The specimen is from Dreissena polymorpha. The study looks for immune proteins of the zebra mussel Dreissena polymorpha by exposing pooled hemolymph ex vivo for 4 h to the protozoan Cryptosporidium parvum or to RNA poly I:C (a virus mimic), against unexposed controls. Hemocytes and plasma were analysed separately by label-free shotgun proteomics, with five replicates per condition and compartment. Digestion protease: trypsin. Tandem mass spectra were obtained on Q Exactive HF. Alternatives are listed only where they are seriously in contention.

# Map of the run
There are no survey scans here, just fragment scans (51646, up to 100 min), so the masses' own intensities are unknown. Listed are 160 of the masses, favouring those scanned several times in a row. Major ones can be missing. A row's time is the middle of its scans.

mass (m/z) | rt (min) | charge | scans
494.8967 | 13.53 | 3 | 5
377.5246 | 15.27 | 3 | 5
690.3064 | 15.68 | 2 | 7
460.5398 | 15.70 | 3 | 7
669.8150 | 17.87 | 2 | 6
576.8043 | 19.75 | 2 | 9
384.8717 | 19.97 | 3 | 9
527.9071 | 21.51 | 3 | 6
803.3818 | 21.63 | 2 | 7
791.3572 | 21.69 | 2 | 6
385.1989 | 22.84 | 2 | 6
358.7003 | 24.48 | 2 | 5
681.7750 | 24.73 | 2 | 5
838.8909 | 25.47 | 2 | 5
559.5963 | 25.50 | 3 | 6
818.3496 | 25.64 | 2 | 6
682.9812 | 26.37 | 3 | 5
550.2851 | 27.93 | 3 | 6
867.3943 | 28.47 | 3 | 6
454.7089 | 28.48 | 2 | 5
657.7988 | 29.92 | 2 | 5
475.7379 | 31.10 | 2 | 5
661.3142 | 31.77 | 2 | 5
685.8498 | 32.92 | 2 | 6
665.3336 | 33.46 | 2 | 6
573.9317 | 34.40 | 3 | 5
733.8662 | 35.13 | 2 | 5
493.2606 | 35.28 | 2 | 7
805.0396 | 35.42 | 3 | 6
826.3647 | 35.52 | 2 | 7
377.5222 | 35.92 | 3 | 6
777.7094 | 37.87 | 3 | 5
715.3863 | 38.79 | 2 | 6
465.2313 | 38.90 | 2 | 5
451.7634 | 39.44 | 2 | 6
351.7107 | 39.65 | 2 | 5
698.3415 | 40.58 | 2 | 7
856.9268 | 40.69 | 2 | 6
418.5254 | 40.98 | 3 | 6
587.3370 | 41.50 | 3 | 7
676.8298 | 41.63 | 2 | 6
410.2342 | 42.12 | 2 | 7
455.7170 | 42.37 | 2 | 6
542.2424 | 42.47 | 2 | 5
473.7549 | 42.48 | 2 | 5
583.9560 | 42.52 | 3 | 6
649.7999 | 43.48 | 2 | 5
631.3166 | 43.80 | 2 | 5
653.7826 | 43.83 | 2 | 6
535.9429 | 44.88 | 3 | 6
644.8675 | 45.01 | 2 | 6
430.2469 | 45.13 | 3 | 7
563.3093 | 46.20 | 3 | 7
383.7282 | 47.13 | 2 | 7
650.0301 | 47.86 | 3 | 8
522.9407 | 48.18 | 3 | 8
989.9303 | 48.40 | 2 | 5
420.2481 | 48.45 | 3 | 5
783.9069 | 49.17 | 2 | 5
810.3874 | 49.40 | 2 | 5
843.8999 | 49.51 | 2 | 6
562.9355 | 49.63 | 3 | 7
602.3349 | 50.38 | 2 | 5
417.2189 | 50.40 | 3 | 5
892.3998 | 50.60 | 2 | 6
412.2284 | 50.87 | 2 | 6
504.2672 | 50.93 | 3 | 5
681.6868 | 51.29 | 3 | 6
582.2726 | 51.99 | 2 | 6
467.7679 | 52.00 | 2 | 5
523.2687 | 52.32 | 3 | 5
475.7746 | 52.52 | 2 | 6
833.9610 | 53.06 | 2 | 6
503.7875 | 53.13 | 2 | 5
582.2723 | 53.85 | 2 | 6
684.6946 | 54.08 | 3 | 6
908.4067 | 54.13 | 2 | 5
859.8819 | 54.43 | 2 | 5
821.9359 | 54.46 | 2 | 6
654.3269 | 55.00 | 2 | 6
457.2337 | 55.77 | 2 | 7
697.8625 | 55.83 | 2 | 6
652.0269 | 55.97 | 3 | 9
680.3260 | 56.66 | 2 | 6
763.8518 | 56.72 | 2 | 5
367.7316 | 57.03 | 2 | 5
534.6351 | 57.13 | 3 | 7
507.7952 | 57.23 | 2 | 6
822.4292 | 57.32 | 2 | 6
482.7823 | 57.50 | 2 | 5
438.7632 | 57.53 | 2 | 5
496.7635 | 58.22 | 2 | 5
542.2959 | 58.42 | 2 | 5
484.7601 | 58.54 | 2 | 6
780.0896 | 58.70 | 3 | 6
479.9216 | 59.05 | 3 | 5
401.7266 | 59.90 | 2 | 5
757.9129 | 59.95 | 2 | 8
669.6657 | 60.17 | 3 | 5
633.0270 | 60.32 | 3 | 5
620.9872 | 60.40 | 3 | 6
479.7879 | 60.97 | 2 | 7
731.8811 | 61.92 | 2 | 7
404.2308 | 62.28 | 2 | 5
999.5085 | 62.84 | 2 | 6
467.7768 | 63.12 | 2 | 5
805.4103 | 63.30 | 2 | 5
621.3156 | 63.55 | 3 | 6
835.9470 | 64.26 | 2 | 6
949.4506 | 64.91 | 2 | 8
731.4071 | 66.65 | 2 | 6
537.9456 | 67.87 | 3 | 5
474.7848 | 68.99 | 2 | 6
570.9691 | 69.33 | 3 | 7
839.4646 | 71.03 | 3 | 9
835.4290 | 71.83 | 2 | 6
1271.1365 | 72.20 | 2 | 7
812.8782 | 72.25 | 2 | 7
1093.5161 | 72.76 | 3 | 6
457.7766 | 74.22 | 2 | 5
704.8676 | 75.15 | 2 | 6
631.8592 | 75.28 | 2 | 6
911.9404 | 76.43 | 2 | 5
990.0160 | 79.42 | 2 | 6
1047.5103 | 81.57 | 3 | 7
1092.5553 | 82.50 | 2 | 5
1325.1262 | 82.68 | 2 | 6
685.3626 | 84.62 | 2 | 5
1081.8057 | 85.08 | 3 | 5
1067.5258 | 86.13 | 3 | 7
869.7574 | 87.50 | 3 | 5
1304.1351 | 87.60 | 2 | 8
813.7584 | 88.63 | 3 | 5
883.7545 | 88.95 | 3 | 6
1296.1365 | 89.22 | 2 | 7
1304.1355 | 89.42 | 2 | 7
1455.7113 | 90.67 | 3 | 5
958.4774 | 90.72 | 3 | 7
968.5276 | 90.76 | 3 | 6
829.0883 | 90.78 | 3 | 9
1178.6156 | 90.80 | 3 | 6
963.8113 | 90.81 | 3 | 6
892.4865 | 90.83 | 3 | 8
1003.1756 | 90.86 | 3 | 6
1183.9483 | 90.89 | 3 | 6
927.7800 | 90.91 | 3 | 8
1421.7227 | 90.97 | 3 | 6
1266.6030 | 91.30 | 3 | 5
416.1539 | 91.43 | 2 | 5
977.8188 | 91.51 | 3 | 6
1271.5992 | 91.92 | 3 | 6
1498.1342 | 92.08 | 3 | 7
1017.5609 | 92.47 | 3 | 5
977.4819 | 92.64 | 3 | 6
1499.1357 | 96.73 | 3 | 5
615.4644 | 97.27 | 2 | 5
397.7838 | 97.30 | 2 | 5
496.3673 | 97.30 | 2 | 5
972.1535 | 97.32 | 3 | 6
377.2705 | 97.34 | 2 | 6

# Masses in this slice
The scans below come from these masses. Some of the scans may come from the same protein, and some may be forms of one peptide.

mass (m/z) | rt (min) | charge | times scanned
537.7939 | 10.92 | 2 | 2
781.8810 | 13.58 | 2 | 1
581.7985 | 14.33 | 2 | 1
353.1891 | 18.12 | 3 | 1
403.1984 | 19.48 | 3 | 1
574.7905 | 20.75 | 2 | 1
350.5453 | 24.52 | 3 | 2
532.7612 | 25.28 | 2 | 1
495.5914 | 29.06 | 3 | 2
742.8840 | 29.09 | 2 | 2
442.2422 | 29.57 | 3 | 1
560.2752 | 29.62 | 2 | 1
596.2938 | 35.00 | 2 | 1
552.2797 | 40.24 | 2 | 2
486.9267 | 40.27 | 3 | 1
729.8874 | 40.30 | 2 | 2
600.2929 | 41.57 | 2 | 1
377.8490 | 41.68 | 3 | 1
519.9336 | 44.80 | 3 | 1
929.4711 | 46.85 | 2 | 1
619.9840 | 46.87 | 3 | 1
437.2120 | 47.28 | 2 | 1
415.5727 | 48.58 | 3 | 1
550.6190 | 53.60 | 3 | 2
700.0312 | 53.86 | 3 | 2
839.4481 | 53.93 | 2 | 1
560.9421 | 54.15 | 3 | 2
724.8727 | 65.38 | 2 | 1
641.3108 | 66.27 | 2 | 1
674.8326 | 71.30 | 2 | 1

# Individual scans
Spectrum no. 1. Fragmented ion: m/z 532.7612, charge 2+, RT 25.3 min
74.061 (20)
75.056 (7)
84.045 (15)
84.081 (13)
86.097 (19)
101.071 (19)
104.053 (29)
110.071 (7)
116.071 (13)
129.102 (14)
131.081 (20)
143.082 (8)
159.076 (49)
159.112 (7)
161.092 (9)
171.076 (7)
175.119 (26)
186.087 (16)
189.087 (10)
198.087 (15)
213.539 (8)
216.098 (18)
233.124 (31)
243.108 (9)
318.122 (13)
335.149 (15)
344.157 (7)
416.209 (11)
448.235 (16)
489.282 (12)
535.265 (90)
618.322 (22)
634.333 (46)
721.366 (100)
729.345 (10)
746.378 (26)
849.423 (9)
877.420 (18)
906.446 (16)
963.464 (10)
Best match: TGGQSVSLC[Carbamidomethyl]R
Probability correct: 99%
From: Uncharacterized protein (DPMN_160272, A0A9D4EQW4)
Labelled peaks:
74.061: a1
84.045: imm Q-NH3
86.097: imm L/I
101.071: imm Q
131.081: a2
159.076: b2
175.119: y1
186.087: internal GQ
198.087: b3-H2O
216.098: b3
243.108: internal GGQ
318.122: y2-NH3
335.149: y2
344.157: b4
416.209: y7-H2O^2+
448.235: y3
535.265: y4
634.333: y5
721.366: y6
849.423: y7
906.446: y8
963.464: y9

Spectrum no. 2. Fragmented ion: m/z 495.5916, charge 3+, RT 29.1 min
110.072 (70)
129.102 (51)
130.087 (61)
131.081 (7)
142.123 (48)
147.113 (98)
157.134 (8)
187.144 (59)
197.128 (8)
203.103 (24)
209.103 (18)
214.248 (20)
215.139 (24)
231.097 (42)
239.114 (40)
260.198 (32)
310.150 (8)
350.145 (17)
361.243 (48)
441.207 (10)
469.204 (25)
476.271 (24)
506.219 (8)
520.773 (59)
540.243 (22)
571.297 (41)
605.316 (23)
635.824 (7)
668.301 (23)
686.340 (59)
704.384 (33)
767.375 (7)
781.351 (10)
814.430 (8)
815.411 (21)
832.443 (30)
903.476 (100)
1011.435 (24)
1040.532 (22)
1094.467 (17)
Best match: ITETHAQVEDTLK
Probability correct: 99%
From: Uncharacterized protein (DPMN_144284, A0A9D4GFB3)
Labelled peaks:
110.072: imm H
129.102: y1-H2O
130.087: y1-NH3
147.113: y1
187.144: a2
197.128: b2-H2O
203.103: internal TE-CO
209.103: internal HA
215.139: b2
231.097: internal TE
239.114: internal TH
260.198: y2
310.150: internal THA
361.243: y3
469.204: internal TETH
476.271: y4
520.773: y9^2+
571.297: y10^2+
605.316: y5
635.824: y11^2+
686.340: y12^2+
704.384: y6
814.430: y7-H2O
815.411: y7-NH3
832.443: y7
903.476: y8
1040.532: y9

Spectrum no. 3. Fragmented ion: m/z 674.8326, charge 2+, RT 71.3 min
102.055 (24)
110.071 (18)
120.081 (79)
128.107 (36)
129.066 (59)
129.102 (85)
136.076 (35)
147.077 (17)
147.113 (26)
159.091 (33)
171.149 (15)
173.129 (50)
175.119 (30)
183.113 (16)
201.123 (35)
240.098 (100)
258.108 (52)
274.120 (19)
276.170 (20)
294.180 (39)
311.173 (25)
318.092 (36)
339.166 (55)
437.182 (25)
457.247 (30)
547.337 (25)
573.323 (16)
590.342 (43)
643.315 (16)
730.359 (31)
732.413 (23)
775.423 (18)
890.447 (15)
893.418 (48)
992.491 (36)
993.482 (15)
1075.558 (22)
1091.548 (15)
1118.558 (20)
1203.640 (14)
Best match: EQVVYSWYFK
Probability correct: 99%
From: Uncharacterized protein (DPMN_160272, A0A9D4EQW4)
Labelled peaks:
102.055: a1
120.081: imm F
129.102: y1-H2O
136.076: imm Y
147.113: y1
159.091: imm W
240.098: b2-H2O
258.108: b2
274.120: internal SW
276.170: y2-H2O
294.180: y2
339.166: b3-H2O
437.182: internal YSW
457.247: y3
643.315: y4
730.359: y5
893.418: y6
992.491: y7
1091.548: y8

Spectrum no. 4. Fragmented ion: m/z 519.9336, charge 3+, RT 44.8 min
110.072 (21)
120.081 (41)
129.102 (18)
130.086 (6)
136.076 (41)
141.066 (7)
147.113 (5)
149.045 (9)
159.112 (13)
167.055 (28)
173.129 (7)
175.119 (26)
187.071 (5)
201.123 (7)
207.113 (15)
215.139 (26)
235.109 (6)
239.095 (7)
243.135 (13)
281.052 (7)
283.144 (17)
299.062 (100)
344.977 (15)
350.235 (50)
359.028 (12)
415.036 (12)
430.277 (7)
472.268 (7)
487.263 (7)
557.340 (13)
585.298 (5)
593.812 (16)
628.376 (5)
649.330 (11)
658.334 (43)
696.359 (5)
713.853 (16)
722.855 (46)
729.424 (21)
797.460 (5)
Best match: IEENEEDLRAALR
Probability correct: 99%
From: Fibrinogen C-terminal domain-containing protein (DPMN_149547, A0A9D4FBU7)
Labelled peaks:
175.119: y1
215.139: a2
243.135: b2
350.235: y6^2+
430.277: y4
472.268: y8^2+
585.298: y10-NH3^2+
593.812: y10^2+
649.330: y11-H2O^2+
658.334: y11^2+
713.853: y12-H2O^2+
722.855: y12^2+
797.460: y7-NH3

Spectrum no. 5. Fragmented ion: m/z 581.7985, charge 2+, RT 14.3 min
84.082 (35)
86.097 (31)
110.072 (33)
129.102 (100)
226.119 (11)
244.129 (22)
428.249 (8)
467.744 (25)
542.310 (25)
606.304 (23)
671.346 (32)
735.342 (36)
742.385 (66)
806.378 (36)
Best match: IDKAEANM[Oxidation]VR
Probability correct: 75%
Labelled peaks:
84.082: imm K-NH3
86.097: imm L/I
244.129: internal DK
428.249: b4
467.744: y8^2+
606.304: y5
671.346: y6-CH4SO
735.342: y6
742.385: b7
806.378: y7

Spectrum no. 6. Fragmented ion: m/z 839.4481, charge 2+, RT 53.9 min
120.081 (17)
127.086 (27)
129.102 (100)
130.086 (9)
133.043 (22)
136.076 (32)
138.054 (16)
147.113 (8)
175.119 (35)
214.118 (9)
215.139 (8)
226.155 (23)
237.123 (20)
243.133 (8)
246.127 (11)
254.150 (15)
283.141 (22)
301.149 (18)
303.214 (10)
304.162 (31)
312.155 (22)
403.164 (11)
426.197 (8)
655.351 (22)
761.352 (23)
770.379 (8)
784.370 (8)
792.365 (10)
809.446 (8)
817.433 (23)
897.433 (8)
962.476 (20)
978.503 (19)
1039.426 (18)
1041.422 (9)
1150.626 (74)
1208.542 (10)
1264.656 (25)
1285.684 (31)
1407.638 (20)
Best match: VNSINPGIIDTHLER
Probability correct: 99%
From: Uncharacterized protein (DPMN_146427, A0A9D4FAA5)
Labelled peaks:
175.119: y1
214.118: b2
283.141: b3-H2O
301.149: b3
304.162: y2
655.351: y5
770.379: y6
1150.626: y10
1264.656: y11

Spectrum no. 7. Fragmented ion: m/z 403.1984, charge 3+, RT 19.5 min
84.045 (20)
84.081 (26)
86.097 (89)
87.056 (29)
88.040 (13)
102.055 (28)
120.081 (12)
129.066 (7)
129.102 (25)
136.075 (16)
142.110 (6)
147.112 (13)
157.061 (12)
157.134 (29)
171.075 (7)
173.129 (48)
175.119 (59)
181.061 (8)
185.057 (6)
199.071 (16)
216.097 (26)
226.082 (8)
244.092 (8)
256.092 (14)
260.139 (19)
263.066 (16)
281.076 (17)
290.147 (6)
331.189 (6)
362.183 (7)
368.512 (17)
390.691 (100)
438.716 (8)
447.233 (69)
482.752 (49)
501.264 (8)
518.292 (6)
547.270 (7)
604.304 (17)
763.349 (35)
Best match: NEAIGNYRDR
Probability correct: 99%
From: Uncharacterized protein (DPMN_160272, A0A9D4EQW4)
Labelled peaks:
84.045: imm E-H2O
86.097: imm L/I
87.056: a1
88.040: imm D
102.055: imm E
136.075: imm Y
175.119: y1
216.097: a2
226.082: b2-H2O
244.092: b2
290.147: y2
362.183: y5^2+
390.691: y6^2+
438.716: y7-NH3^2+
447.233: y7^2+
482.752: y8^2+
547.270: y9^2+
763.349: y6-NH3

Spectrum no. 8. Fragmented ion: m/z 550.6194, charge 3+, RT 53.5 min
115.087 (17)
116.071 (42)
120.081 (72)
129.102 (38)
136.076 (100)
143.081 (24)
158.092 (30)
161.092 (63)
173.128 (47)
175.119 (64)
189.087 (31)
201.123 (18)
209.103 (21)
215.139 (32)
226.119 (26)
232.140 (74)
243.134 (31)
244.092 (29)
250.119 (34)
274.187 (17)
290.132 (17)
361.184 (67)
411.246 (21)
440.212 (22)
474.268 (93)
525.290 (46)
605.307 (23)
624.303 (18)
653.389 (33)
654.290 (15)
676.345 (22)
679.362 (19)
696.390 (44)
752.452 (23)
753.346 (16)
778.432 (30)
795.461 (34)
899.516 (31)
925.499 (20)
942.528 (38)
Best match: TSLENYFVK[Carbamyl]NHVR
Probability correct: 90%
From: C-type lectin domain-containing protein (DPMN_160542, A0A9D4ENN9)
Labelled peaks:
120.081: imm F
136.076: imm Y
158.092: y1-NH3
161.092: a2
173.128: internal SL-CO
175.119: y1
189.087: b2
201.123: internal SL
215.139: internal LE-CO
243.134: internal LE
244.092: internal EN
274.187: y2
411.246: y3
525.290: y4
679.362: y5-NH3
696.390: y5
778.432: y6-NH3
795.461: y6
925.499: y7-NH3
942.528: y7

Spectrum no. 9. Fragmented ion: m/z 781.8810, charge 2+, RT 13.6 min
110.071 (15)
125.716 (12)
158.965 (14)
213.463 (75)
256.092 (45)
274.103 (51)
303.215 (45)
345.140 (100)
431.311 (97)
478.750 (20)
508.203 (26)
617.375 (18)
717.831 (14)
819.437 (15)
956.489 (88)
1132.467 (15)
Best match: [Acetyl]-SSGAYVHSDADKRK
Probability correct: 99%
From: Alpha-1,4 glucan phosphorylase (DPMN_089212, A0A9D4KVJ3)
Labelled peaks:
110.071: imm H
256.092: b3-H2O
274.103: b3
303.215: y2
345.140: b4
431.311: y3
478.750: y8^2+
508.203: b5
617.375: y5
819.437: y7
956.489: y8
1132.467: b11

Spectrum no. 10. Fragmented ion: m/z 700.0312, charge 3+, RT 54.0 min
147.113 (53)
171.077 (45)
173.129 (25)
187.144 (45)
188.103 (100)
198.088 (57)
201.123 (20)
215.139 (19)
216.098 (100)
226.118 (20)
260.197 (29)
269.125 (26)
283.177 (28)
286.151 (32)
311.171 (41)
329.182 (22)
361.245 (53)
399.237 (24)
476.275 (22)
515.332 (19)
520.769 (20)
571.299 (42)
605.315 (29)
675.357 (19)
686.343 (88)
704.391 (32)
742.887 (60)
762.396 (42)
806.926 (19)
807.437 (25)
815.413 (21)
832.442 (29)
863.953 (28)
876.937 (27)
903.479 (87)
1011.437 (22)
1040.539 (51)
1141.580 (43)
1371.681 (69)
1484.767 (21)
Against scan 2, this peptide measures about 613.32 Da heavier. The peaks in common include that scan's y5, y6, y7, y8, y9, y9^2+, y10^2+ and y12^2+.
Best match: NTLNK[Carbamyl]ITETHAQVEDTLK
Probability correct: 90%
From: Uncharacterized protein (DPMN_144284, A0A9D4GFB3)
Labelled peaks:
147.113: y1
187.144: internal TL-CO
188.103: a2
198.088: b2-H2O
215.139: internal TL
216.098: b2
260.197: y2
286.151: internal NK[Carbamyl]
311.171: b3-H2O
329.182: b3
361.245: y3
399.237: internal LNK[Carbamyl]
476.275: y4
520.769: y9^2+
571.299: y10^2+
605.315: y5
686.343: y12^2+
704.391: y6
742.887: y13^2+
815.413: y7-NH3
832.442: y7
876.937: y15-NH3^2+
903.479: y8
1040.539: y9
1141.580: y10
1371.681: y12
1484.767: y13

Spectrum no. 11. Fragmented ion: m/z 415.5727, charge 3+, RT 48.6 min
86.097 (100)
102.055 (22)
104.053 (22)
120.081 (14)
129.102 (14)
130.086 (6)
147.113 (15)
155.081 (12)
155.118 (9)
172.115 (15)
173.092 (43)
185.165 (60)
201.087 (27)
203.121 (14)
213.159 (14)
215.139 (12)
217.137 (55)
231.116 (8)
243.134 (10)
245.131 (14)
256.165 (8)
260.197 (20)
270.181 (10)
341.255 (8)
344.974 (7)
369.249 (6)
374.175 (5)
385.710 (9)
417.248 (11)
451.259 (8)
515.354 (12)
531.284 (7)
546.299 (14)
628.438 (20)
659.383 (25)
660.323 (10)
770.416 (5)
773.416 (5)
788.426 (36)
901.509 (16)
Best match: MLVIEK[Carbamyl]AIER
Probability correct: 30%
From: Uncharacterized protein (DPMN_146427, A0A9D4FAA5), if the peptide is right
Labelled peaks:
86.097: imm L/I
102.055: imm E
104.053: imm M
185.165: internal LV-CO
213.159: internal LV
215.139: internal IE-CO
217.137: a2
243.134: internal IE
245.131: b2
385.710: y6-H2O^2+
417.248: y3
451.259: y7^2+
659.383: y5
770.416: y6-H2O
788.426: y6
901.509: y7

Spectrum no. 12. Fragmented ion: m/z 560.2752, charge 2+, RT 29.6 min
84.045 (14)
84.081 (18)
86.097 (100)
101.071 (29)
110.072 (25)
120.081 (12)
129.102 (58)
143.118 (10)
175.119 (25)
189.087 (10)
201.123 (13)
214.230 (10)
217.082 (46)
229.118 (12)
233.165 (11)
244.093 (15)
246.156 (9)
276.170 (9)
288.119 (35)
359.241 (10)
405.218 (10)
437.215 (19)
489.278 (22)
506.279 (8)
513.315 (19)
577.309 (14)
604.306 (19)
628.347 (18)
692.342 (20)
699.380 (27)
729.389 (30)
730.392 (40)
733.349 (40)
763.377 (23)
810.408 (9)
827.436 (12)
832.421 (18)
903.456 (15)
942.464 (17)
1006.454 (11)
Best match: IDQADAM[Oxidation]IAR
Probability correct: 99%
From: C-type lectin domain-containing protein (DPMN_160542, A0A9D4ENN9)
Labelled peaks:
84.045: imm Q-NH3
86.097: imm L/I
101.071: imm Q
175.119: y1
201.123: a2
229.118: b2
246.156: y2
359.241: y3
437.215: y8-H2O^2+
506.279: y4
513.315: y5-CH4SO
577.309: y5
692.342: y6
699.380: y7-CH4SO
763.377: y7
827.436: y8-CH4SO
942.464: y9-CH4SO
1006.454: y9

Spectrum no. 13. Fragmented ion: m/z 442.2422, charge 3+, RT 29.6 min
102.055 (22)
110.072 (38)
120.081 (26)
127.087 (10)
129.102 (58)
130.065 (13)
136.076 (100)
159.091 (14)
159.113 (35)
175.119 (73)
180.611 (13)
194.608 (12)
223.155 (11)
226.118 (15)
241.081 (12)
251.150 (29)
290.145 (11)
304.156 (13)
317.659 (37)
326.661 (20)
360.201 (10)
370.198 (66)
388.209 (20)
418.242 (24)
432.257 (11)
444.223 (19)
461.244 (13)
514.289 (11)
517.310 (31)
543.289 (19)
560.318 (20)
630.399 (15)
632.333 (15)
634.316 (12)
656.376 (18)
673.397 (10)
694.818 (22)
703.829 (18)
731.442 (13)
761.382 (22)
Best match: HLHYTLVK[Carbamyl]DR
Probability correct: 90%
From: Alpha-1,4 glucan phosphorylase (DPMN_089212, A0A9D4KVJ3)
Labelled peaks:
110.072: imm H
136.076: imm Y
175.119: y1
194.608: b3^2+
223.155: a2
251.150: b2
290.145: y2
317.659: b5-H2O^2+
326.661: b5^2+
370.198: b3-H2O
388.209: b3
444.223: y3-NH3
461.244: y3
543.289: y4-NH3
560.318: y4
634.316: b5-H2O
656.376: y5-NH3
673.397: y5

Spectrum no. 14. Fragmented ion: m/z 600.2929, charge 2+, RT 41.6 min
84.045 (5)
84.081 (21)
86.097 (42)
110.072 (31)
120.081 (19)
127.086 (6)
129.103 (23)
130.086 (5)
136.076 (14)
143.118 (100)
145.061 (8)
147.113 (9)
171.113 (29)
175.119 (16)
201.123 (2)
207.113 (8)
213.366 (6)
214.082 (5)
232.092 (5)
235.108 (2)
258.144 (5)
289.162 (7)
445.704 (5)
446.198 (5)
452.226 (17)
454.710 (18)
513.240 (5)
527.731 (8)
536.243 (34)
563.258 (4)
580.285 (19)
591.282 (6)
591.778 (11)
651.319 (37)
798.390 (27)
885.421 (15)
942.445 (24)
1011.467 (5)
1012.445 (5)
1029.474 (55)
Best match: GISGSFAQYNR
Probability correct: 99%
From: F-actin-capping protein subunit alpha (DPMN_121042, A0A9D4GM09)
Labelled peaks:
84.045: imm Q-NH3
86.097: imm L/I
120.081: imm F
136.076: imm Y
143.118: a2
145.061: internal SG
171.113: b2
175.119: y1
201.123: internal IS
207.113: internal SF-CO
214.082: internal SGS-H2O
232.092: internal SGS
235.108: internal SF
258.144: b3
289.162: y2
452.226: y3
563.258: y4-NH3
580.285: y4
591.282: parent-H2O^2+
591.778: parent-NH3^2+
651.319: y5
798.390: y6
885.421: y7
942.445: y8
1011.467: y9-H2O
1012.445: y9-NH3
1029.474: y9

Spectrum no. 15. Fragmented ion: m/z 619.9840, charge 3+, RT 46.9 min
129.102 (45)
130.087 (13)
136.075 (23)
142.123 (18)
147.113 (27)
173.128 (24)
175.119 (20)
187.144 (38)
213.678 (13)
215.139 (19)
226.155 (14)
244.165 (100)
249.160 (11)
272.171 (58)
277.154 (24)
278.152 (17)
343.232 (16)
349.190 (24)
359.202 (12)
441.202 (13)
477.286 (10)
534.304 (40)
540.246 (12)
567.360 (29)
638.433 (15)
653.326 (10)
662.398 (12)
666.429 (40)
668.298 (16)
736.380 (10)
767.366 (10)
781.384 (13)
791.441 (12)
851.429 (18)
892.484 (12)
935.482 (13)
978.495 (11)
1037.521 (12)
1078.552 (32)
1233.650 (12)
Best match: not identified

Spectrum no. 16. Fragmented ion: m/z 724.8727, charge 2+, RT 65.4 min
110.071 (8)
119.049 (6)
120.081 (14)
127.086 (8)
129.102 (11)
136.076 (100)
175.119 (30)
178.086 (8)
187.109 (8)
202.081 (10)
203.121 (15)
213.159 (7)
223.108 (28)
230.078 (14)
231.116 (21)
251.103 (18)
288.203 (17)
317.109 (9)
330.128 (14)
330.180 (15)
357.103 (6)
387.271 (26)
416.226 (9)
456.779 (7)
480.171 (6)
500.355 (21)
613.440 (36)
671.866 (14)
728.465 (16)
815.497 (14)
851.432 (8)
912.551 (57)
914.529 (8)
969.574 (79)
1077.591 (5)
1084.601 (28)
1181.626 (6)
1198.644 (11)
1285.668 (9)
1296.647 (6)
Best match: YSNDGPSDLIVLR
Probability correct: 99%
From: Uncharacterized protein (DPMN_181446, A0A9D4I3Q6)
Labelled peaks:
136.076: imm Y
175.119: y1
202.081: internal SN
213.159: internal IV
223.108: a2
230.078: internal ND
251.103: b2
288.203: y2
317.109: internal SND
387.271: y3
456.779: y8^2+
480.171: b4
500.355: y4
613.440: y5
728.465: y6
815.497: y7
912.551: y8
969.574: y9
1084.601: y10
1181.626: y11-NH3
1198.644: y11
1285.668: y12

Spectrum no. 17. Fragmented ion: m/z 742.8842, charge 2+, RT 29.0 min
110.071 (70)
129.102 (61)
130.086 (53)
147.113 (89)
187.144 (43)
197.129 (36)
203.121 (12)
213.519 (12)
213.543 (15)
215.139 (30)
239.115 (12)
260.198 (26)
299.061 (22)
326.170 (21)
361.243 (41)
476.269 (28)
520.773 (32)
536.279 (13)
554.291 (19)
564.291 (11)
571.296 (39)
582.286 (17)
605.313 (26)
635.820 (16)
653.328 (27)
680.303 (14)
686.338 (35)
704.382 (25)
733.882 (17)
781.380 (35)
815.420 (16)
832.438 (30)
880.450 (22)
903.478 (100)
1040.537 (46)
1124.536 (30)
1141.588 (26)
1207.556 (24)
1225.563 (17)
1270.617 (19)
The same neutral mass as scan 2, in a different charge state and at about the same time. Shared peaks include scan 2's y6, y7, y8, y9, y9^2+, y10^2+, y11^2+ and y12^2+.
Best match: ITETHAQVEDTLK
Probability correct: 99%
From: Uncharacterized protein (DPMN_144284, A0A9D4GFB3)
Labelled peaks:
110.071: imm H
129.102: y1-H2O
130.086: y1-NH3
147.113: y1
187.144: a2
197.129: b2-H2O
215.139: b2
239.115: internal TH
260.198: y2
326.170: b3-H2O
361.243: y3
476.269: y4
520.773: y9^2+
554.291: a5
571.296: y10^2+
582.286: b5
605.313: y5
635.820: y11^2+
653.328: b6
686.338: y12^2+
704.382: y6
733.882: parent-H2O^2+
781.380: b7
815.420: y7-NH3
832.438: y7
880.450: b8
903.478: y8
1040.537: y9
1124.536: b10
1141.588: y10
1207.556: b11-H2O
1225.563: b11
1270.617: y11

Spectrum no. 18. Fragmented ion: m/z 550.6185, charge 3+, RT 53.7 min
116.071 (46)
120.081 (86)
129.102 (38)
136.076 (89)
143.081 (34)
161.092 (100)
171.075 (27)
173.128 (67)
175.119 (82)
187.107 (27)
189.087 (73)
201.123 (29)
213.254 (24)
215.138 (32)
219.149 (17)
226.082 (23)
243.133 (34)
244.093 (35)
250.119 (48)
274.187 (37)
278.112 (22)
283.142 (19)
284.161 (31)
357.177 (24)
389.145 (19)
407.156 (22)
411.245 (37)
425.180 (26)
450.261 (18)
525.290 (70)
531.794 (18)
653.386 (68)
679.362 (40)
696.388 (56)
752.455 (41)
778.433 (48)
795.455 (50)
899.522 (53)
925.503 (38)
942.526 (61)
The same neutral mass and time as scan 8, whose b2, y2, y3, y4, y5, y6 and y7 recur. So it is probably the same peptide, though this scan can't settle it alone.
Best match: unknown

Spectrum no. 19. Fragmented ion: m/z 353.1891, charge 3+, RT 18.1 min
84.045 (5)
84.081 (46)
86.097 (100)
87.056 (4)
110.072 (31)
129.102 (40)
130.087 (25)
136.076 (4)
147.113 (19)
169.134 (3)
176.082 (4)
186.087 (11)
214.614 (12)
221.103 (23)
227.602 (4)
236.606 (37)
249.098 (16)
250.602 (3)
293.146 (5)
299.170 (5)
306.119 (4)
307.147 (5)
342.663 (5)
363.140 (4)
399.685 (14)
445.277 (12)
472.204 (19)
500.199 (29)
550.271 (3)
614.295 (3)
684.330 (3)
Best match: [Gln->pyro-Glu]-QHGGHLANIK
Probability correct: 99%
From: C-type lectin domain-containing protein (DPMN_160542, A0A9D4ENN9)
Labelled peaks:
84.045: a1
84.081: imm K-NH3
86.097: imm L/I
87.056: imm N
110.072: imm H
129.102: y1-H2O
130.087: y1-NH3
147.113: y1
186.087: internal AN
221.103: a2
249.098: b2
250.602: b5^2+
299.170: internal LAN
306.119: b3
307.147: b6^2+
342.663: b7^2+
363.140: b4
399.685: b8^2+
445.277: y4
472.204: a5
500.199: b5

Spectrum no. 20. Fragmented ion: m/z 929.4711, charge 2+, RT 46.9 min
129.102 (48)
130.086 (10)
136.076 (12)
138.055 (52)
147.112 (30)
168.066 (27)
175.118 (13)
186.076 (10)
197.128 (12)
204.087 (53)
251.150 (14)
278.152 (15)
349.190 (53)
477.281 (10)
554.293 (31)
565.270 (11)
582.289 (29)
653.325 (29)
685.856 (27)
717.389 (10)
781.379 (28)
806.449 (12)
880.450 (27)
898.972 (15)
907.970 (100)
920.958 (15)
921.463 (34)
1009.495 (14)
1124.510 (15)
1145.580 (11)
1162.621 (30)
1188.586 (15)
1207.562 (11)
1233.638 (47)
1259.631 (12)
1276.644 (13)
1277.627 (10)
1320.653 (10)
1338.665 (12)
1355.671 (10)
Relative to scan 17, this peptide measures about 373.17 Da heavier. The peaks in common include scan 17's b5, b6, b7, b8 and y1. Moved by the same mass: scan 17's y8 to 1276.644 (y11 here).
Best match: ITETHAQVEDTLK[Carbamyl]AMK
Probability correct: 90%
From: Uncharacterized protein (DPMN_144284, A0A9D4GFB3)
Labelled peaks:
129.102: y1-H2O
130.086: y1-NH3
147.112: y1
197.128: b2-H2O
278.152: y2
349.190: y3
554.293: a5
582.289: b5
653.325: b6
717.389: y6-NH3
781.379: b7
880.450: b8
920.958: parent-NH3^2+
1009.495: b9
1124.510: b10
1188.586: y10-NH3
1207.562: b11-H2O
1259.631: y11-NH3
1276.644: y11
1320.653: b12-H2O
1338.665: b12

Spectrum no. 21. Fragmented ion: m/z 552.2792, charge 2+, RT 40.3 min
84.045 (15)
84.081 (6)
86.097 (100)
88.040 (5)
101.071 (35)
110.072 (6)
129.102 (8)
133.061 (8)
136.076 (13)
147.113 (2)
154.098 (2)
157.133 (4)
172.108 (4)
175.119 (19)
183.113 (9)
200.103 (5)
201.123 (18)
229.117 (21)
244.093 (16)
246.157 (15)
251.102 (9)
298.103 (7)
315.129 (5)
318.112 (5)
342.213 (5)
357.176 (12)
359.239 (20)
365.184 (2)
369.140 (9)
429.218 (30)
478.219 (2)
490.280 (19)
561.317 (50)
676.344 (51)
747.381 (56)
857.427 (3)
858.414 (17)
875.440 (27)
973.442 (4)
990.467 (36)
Compared with scan 12, the neutral mass is about 15.99 Da lighter. Recurring here: scan 12's b2, y1, y2 and y3. Moved by the same mass: scan 12's y4 to 490.280, y5 to 561.317, y6 to 676.344, y7 to 747.381, y9 to 990.467.
Best match: IDQADAMIAR
Probability correct: 99%
From: C-type lectin domain-containing protein (DPMN_160542, A0A9D4ENN9)
Labelled peaks:
84.045: imm Q-NH3
86.097: imm L/I
88.040: imm D
101.071: imm Q
172.108: internal QA-CO
175.119: y1
200.103: internal QA
201.123: a2
229.117: b2
244.093: internal DQ
246.157: y2
315.129: internal DQA
318.112: internal DAM
342.213: y3-NH3
357.176: b3
359.239: y3
429.218: y8-H2O^2+
490.280: y4
561.317: y5
676.344: y6
747.381: y7
857.427: y8-H2O
875.440: y8
973.442: y9-NH3
990.467: y9

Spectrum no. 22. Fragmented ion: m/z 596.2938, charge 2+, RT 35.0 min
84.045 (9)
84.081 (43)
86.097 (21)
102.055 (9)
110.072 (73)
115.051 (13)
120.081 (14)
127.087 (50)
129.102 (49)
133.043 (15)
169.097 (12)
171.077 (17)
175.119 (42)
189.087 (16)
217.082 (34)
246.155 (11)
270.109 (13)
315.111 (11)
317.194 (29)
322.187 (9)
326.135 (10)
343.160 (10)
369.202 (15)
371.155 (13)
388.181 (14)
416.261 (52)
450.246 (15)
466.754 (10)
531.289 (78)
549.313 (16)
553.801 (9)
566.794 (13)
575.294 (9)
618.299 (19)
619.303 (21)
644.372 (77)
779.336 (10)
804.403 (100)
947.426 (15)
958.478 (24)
Best match: TDK[Carbamyl]C[Carbamidomethyl]IDVAAR
Probability correct: 85%
From: C-type lectin domain-containing protein (DPMN_160542, A0A9D4ENN9)
Labelled peaks:
86.097: imm L/I
133.043: imm C(cam)
175.119: y1
189.087: a2
217.082: b2
246.155: y2
317.194: y3
371.155: b3-NH3
388.181: b3
416.261: y4
531.289: y5
644.372: y6
804.403: y7
958.478: y8-NH3

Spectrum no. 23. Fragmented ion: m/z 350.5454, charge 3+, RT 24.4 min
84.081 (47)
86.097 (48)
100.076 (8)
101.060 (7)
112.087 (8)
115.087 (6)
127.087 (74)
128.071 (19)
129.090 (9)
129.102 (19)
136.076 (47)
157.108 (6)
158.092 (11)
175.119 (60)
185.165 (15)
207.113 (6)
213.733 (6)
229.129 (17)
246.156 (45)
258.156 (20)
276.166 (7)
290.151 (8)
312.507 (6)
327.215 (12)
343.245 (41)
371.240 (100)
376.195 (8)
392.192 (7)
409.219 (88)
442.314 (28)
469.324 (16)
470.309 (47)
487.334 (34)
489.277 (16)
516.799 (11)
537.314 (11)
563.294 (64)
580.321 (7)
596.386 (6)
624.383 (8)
Best match: none found

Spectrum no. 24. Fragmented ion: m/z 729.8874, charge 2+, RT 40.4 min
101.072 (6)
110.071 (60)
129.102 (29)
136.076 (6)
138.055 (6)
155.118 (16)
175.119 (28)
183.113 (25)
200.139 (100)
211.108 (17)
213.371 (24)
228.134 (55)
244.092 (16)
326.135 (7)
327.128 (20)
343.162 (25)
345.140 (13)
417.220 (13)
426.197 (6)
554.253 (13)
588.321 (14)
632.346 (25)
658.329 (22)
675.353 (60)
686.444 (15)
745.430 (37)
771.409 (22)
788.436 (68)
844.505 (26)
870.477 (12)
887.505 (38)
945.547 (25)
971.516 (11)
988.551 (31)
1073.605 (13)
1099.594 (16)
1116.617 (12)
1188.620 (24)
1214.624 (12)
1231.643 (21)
Best match: NLDQTVISK[Carbamyl]QNR
Probability correct: 90%
From: C-type lectin domain-containing protein (DPMN_160542, A0A9D4ENN9)
Labelled peaks:
101.072: imm Q
175.119: y1
200.139: a2
211.108: b2-NH3
228.134: b2
244.092: internal DQ
326.135: b3-NH3
327.128: internal DQT-H2O
343.162: b3
345.140: internal DQT
417.220: y3
554.253: b5-H2O
588.321: y4
658.329: y5-NH3
675.353: y5
771.409: y6-NH3
788.436: y6
870.477: y7-NH3
887.505: y7
988.551: y8
1099.594: y9-NH3
1116.617: y9
1231.643: y10

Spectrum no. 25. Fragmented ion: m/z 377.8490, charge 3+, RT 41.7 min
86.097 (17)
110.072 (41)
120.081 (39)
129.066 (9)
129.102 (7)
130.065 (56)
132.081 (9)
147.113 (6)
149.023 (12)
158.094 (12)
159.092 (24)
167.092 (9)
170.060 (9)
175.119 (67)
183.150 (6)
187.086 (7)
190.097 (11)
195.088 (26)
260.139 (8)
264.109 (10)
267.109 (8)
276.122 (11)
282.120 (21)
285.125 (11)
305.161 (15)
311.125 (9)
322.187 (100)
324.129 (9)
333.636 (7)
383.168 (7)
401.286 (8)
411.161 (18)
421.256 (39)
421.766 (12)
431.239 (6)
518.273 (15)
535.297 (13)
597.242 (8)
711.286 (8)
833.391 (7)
Best match: SGHEWNVFR
Probability correct: 99%
From: Uncharacterized protein (DPMN_181446, A0A9D4I3Q6)
Labelled peaks:
110.072: imm H
120.081: imm F
158.094: y1-NH3
159.092: imm W
167.092: internal GH-CO
175.119: y1
195.088: internal GH
264.109: b3-H2O
267.109: internal HE
282.120: b3
305.161: y2-NH3
322.187: y2
324.129: internal GHE
383.168: a4
411.161: b4
421.256: y3
518.273: y4-NH3
535.297: y4
597.242: b5
711.286: b6
833.391: y6-NH3

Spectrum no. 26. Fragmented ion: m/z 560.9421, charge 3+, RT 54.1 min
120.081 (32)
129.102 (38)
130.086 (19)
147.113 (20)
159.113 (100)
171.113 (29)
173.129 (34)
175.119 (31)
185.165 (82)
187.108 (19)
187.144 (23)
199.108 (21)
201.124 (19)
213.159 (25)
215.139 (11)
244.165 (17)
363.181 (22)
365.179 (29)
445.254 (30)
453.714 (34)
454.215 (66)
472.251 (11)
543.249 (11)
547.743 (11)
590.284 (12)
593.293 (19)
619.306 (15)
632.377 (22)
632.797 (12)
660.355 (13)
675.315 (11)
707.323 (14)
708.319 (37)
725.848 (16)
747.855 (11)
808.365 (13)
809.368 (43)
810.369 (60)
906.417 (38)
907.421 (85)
Best match: unassigned

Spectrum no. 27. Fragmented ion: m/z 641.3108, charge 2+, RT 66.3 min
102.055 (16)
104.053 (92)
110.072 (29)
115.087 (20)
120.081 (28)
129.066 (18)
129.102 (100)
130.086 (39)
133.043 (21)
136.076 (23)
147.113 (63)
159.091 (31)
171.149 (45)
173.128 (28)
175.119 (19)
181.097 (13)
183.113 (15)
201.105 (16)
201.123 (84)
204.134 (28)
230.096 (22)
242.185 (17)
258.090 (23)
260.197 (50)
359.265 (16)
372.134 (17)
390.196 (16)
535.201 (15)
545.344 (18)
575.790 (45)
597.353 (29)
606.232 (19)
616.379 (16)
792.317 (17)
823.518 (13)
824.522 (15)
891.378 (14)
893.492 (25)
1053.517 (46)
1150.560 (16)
Best match: MPC[Carbamidomethyl]NYAWVLK
Probability correct: 99%
From: alpha-L-fucosidase (DPMN_150075, A0A9D4J1P8)
Labelled peaks:
104.053: imm M
129.102: y1-H2O
130.086: y1-NH3
133.043: imm C(cam)
136.076: imm Y
147.113: y1
159.091: imm W
201.105: a2
230.096: internal PC[Carbamidomethyl]-CO
242.185: y2-H2O
258.090: internal PC[Carbamidomethyl]
260.197: y2
359.265: y3
372.134: internal PC[Carbamidomethyl]N
535.201: internal PC[Carbamidomethyl]NY
545.344: y4
575.790: y9^2+
606.232: internal PC[Carbamidomethyl]NYA
616.379: y5
792.317: internal PC[Carbamidomethyl]NYAW
893.492: y7
1053.517: y8
1150.560: y9

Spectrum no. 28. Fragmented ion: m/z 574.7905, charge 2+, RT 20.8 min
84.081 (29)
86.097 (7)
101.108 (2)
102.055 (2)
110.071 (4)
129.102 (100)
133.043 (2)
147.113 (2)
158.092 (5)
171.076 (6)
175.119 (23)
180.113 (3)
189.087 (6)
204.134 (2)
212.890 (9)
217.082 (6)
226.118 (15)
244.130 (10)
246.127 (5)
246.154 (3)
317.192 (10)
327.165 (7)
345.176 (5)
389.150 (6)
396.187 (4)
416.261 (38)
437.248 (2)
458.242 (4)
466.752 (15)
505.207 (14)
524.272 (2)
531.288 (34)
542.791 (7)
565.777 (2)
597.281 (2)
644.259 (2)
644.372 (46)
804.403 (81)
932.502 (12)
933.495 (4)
Compared with scan 22, the neutral mass is about 43.01 Da lighter. Recurring here: scan 22's b2, y1, y2, y3, y4, y5, y6 and y7. Moved by the same mass: that scan's b3 to 345.176.
Best match: TDKC[Carbamidomethyl]IDVAAR
Probability correct: 99%
From: C-type lectin domain-containing protein (DPMN_160542, A0A9D4ENN9)
Labelled peaks:
84.081: imm K-NH3
86.097: imm L/I
101.108: imm K
133.043: imm C(cam)
158.092: y1-NH3
175.119: y1
189.087: a2
217.082: b2
244.130: internal DK
246.154: y2
317.192: y3
327.165: b3-H2O
345.176: b3
389.150: internal C[Carbamidomethyl]ID
416.261: y4
458.242: y8-NH3^2+
466.752: y8^2+
505.207: b4
531.288: y5
644.372: y6
804.403: y7
932.502: y8

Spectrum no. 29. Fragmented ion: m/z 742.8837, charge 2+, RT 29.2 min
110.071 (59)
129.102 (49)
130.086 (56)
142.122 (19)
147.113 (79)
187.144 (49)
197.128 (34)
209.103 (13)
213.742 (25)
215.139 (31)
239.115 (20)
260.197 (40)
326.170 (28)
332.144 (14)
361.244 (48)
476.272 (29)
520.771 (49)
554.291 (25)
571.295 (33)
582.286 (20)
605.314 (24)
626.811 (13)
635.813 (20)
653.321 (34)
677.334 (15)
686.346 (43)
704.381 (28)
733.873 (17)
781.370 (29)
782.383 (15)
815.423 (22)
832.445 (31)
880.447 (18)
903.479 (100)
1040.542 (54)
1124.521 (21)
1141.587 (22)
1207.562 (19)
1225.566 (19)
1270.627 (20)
The same neutral mass as scan 2, in a different charge state and at about the same time. Recurring here: that scan's y6, y7, y8, y9, y9^2+, y10^2+, y11^2+ and y12^2+.
Best match: ITETHAQVEDTLK
Probability correct: 99%
From: Uncharacterized protein (DPMN_144284, A0A9D4GFB3)
Labelled peaks:
110.071: imm H
129.102: y1-H2O
130.086: y1-NH3
147.113: y1
187.144: a2
197.128: b2-H2O
209.103: internal HA
215.139: b2
239.115: internal TH
260.197: y2
326.170: b3-H2O
332.144: internal TET
361.244: y3
476.272: y4
520.771: y9^2+
554.291: a5
571.295: y10^2+
582.286: b5
605.314: y5
626.811: y11-H2O^2+
635.813: y11^2+
653.321: b6
677.334: y12-H2O^2+
686.346: y12^2+
704.381: y6
733.873: parent-H2O^2+
815.423: y7-NH3
832.445: y7
880.447: b8
903.479: y8
1040.542: y9
1124.521: b10
1141.587: y10
1207.562: b11-H2O
1225.566: b11
1270.627: y11

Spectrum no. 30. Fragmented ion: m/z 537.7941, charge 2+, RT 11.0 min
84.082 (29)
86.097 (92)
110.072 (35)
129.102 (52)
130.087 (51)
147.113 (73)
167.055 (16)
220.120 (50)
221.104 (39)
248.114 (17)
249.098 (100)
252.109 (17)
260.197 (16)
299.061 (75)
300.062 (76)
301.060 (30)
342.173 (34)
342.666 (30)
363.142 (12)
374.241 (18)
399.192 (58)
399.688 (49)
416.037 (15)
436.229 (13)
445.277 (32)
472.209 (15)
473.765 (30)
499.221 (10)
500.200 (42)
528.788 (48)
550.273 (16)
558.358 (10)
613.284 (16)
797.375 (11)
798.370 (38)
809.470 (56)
Best match: QHGGHLANIK
Probability correct: 99%
From: C-type lectin domain-containing protein (DPMN_160542, A0A9D4ENN9)
Labelled peaks:
84.082: imm K-NH3
86.097: imm L/I
110.072: imm H
129.102: y1-H2O
130.087: y1-NH3
147.113: y1
248.114: b2-H2O
249.098: b2-NH3
252.109: internal HGG
260.197: y2
342.173: b7-H2O^2+
342.666: b7-NH3^2+
363.142: b4-NH3
374.241: y3
399.192: b8-H2O^2+
399.688: b8-NH3^2+
436.229: internal HLAN
445.277: y4
473.765: y9^2+
499.221: b5-H2O
500.200: b5-NH3
528.788: parent-H2O^2+
558.358: y5
613.284: b6-NH3
797.375: b8-H2O
798.370: b8-NH3
809.470: y8

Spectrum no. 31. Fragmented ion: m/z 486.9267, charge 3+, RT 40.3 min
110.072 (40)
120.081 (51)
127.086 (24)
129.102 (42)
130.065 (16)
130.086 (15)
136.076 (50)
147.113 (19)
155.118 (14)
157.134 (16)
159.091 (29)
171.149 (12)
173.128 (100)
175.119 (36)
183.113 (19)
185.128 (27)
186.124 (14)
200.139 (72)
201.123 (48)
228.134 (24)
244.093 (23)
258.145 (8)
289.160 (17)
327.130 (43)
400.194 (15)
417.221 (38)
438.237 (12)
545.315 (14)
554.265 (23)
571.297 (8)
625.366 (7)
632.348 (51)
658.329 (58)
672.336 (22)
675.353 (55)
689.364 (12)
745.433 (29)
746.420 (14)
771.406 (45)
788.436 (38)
Same neutral mass as scan 24, at another charge and at about the same time. Shared peaks include that scan's b2, y1, y3, y5 and y6.
Best match: NLDQTVISK[Carbamyl]QNR
Probability correct: 85%
From: C-type lectin domain-containing protein (DPMN_160542, A0A9D4ENN9)
Labelled peaks:
175.119: y1
200.139: a2
228.134: b2
289.160: y2
400.194: y3-NH3
417.221: y3
571.297: y4-NH3
658.329: y5-NH3
675.353: y5
771.406: y6-NH3
788.436: y6

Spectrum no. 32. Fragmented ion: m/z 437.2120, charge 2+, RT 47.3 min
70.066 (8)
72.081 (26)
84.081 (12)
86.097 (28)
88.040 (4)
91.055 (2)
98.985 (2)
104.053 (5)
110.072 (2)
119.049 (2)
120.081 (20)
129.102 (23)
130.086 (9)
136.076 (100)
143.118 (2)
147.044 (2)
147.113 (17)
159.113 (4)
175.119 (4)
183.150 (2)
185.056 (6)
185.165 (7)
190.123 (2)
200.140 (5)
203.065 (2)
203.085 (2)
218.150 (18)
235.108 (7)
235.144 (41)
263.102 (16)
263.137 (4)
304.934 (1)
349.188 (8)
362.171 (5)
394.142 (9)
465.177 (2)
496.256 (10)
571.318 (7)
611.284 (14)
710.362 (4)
Best match: YVDFMAK
Probability correct: 99%
From: alpha-L-fucosidase (DPMN_150075, A0A9D4J1P8)
Labelled peaks:
72.081: imm V
84.081: imm K-NH3
88.040: imm D
104.053: imm M
120.081: imm F
129.102: y1-H2O
130.086: y1-NH3
136.076: imm Y
147.113: y1
200.140: y2-H2O
203.085: internal MA
218.150: y2
235.108: internal DF-CO
235.144: a2
263.102: internal DF
263.137: b2
349.188: y3
362.171: internal VDF
394.142: internal DFM
465.177: internal DFMA
496.256: y4
611.284: y5
710.362: y6

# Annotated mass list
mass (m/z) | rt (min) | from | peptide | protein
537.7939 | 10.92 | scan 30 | QHGGHLANIK | C-type lectin domain-containing protein (A0A9D4ENN9)
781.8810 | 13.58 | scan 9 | [Acetyl]-SSGAYVHSDADKRK | Alpha-1,4 glucan phosphorylase (A0A9D4KVJ3)
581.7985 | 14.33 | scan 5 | IDKAEANM[Oxidation]VR (uncertain) | -
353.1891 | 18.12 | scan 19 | [Gln->pyro-Glu]-QHGGHLANIK | C-type lectin domain-containing protein (A0A9D4ENN9)
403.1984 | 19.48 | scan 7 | NEAIGNYRDR | Uncharacterized protein (A0A9D4EQW4)
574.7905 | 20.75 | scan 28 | TDKC[Carbamidomethyl]IDVAAR | C-type lectin domain-containing protein (A0A9D4ENN9)
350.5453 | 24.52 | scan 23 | unknown | -
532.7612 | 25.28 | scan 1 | TGGQSVSLC[Carbamidomethyl]R | Uncharacterized protein (A0A9D4EQW4)
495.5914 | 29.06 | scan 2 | ITETHAQVEDTLK | Uncharacterized protein (A0A9D4GFB3)
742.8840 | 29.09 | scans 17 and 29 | ITETHAQVEDTLK | Uncharacterized protein (A0A9D4GFB3)
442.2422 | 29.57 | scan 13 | HLHYTLVK[Carbamyl]DR | Alpha-1,4 glucan phosphorylase (A0A9D4KVJ3)
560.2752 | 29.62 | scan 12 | IDQADAM[Oxidation]IAR | C-type lectin domain-containing protein (A0A9D4ENN9)
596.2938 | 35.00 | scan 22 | TDK[Carbamyl]C[Carbamidomethyl]IDVAAR | C-type lectin domain-containing protein (A0A9D4ENN9)
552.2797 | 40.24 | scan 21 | IDQADAMIAR | C-type lectin domain-containing protein (A0A9D4ENN9)
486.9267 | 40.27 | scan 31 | NLDQTVISK[Carbamyl]QNR | C-type lectin domain-containing protein (A0A9D4ENN9)
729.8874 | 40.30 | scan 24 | NLDQTVISK[Carbamyl]QNR | C-type lectin domain-containing protein (A0A9D4ENN9)
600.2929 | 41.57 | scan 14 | GISGSFAQYNR | F-actin-capping protein subunit alpha (A0A9D4GM09)
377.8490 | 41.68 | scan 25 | SGHEWNVFR | Uncharacterized protein (A0A9D4I3Q6)
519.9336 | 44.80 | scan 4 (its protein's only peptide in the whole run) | IEENEEDLRAALR | Fibrinogen C-terminal domain-containing protein (A0A9D4FBU7) (rests on one peptide)
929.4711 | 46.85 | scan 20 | ITETHAQVEDTLK[Carbamyl]AMK | Uncharacterized protein (A0A9D4GFB3)
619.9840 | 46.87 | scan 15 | unknown | -
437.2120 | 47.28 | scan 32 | YVDFMAK | alpha-L-fucosidase (A0A9D4J1P8)
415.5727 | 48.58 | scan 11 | MLVIEK[Carbamyl]AIER (only a guess) | Uncharacterized protein (A0A9D4FAA5), if the peptide is right
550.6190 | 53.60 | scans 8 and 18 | TSLENYFVK[Carbamyl]NHVR | C-type lectin domain-containing protein (A0A9D4ENN9)
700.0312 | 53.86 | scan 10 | NTLNK[Carbamyl]ITETHAQVEDTLK | Uncharacterized protein (A0A9D4GFB3)
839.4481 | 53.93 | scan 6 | VNSINPGIIDTHLER | Uncharacterized protein (A0A9D4FAA5)
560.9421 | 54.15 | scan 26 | unknown | -
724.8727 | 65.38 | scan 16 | YSNDGPSDLIVLR | Uncharacterized protein (A0A9D4I3Q6)
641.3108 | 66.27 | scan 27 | MPC[Carbamidomethyl]NYAWVLK | alpha-L-fucosidase (A0A9D4J1P8)
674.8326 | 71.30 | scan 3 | EQVVYSWYFK | Uncharacterized protein (A0A9D4EQW4)

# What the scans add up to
- Scans 1, 3 and 7: 3 peptides of Uncharacterized protein (DPMN_160272, A0A9D4EQW4). These scans cover residues 365-374 and 382-401 of its 607 residues.
- Scans 2, 10, 17, 20 and 29: 3 peptides of Uncharacterized protein (DPMN_144284, A0A9D4GFB3). These scans cover residues 49-69 of its 154 residues.
- Scans 8, 12, 19, 21, 22, 24, 28, 30 and 31: 5 peptides of C-type lectin domain-containing protein (DPMN_160542, A0A9D4ENN9). These scans cover residues 276-287, 292-301, 323-332 and 364-386 of its 459 residues.
- Scans 9 and 13: 2 peptides of Alpha-1,4 glucan phosphorylase (DPMN_089212, A0A9D4KVJ3). These scans cover residues 2-15 and 38-47 of its 773 residues.
- Scans 16 and 25: 2 peptides of Uncharacterized protein (DPMN_181446, A0A9D4I3Q6). These scans cover residues 88-100 and 117-125 of its 184 residues.
- Scans 27 and 32: 2 peptides of alpha-L-fucosidase (DPMN_150075, A0A9D4J1P8). These scans cover residues 73-79 and 444-453 of its 458 residues.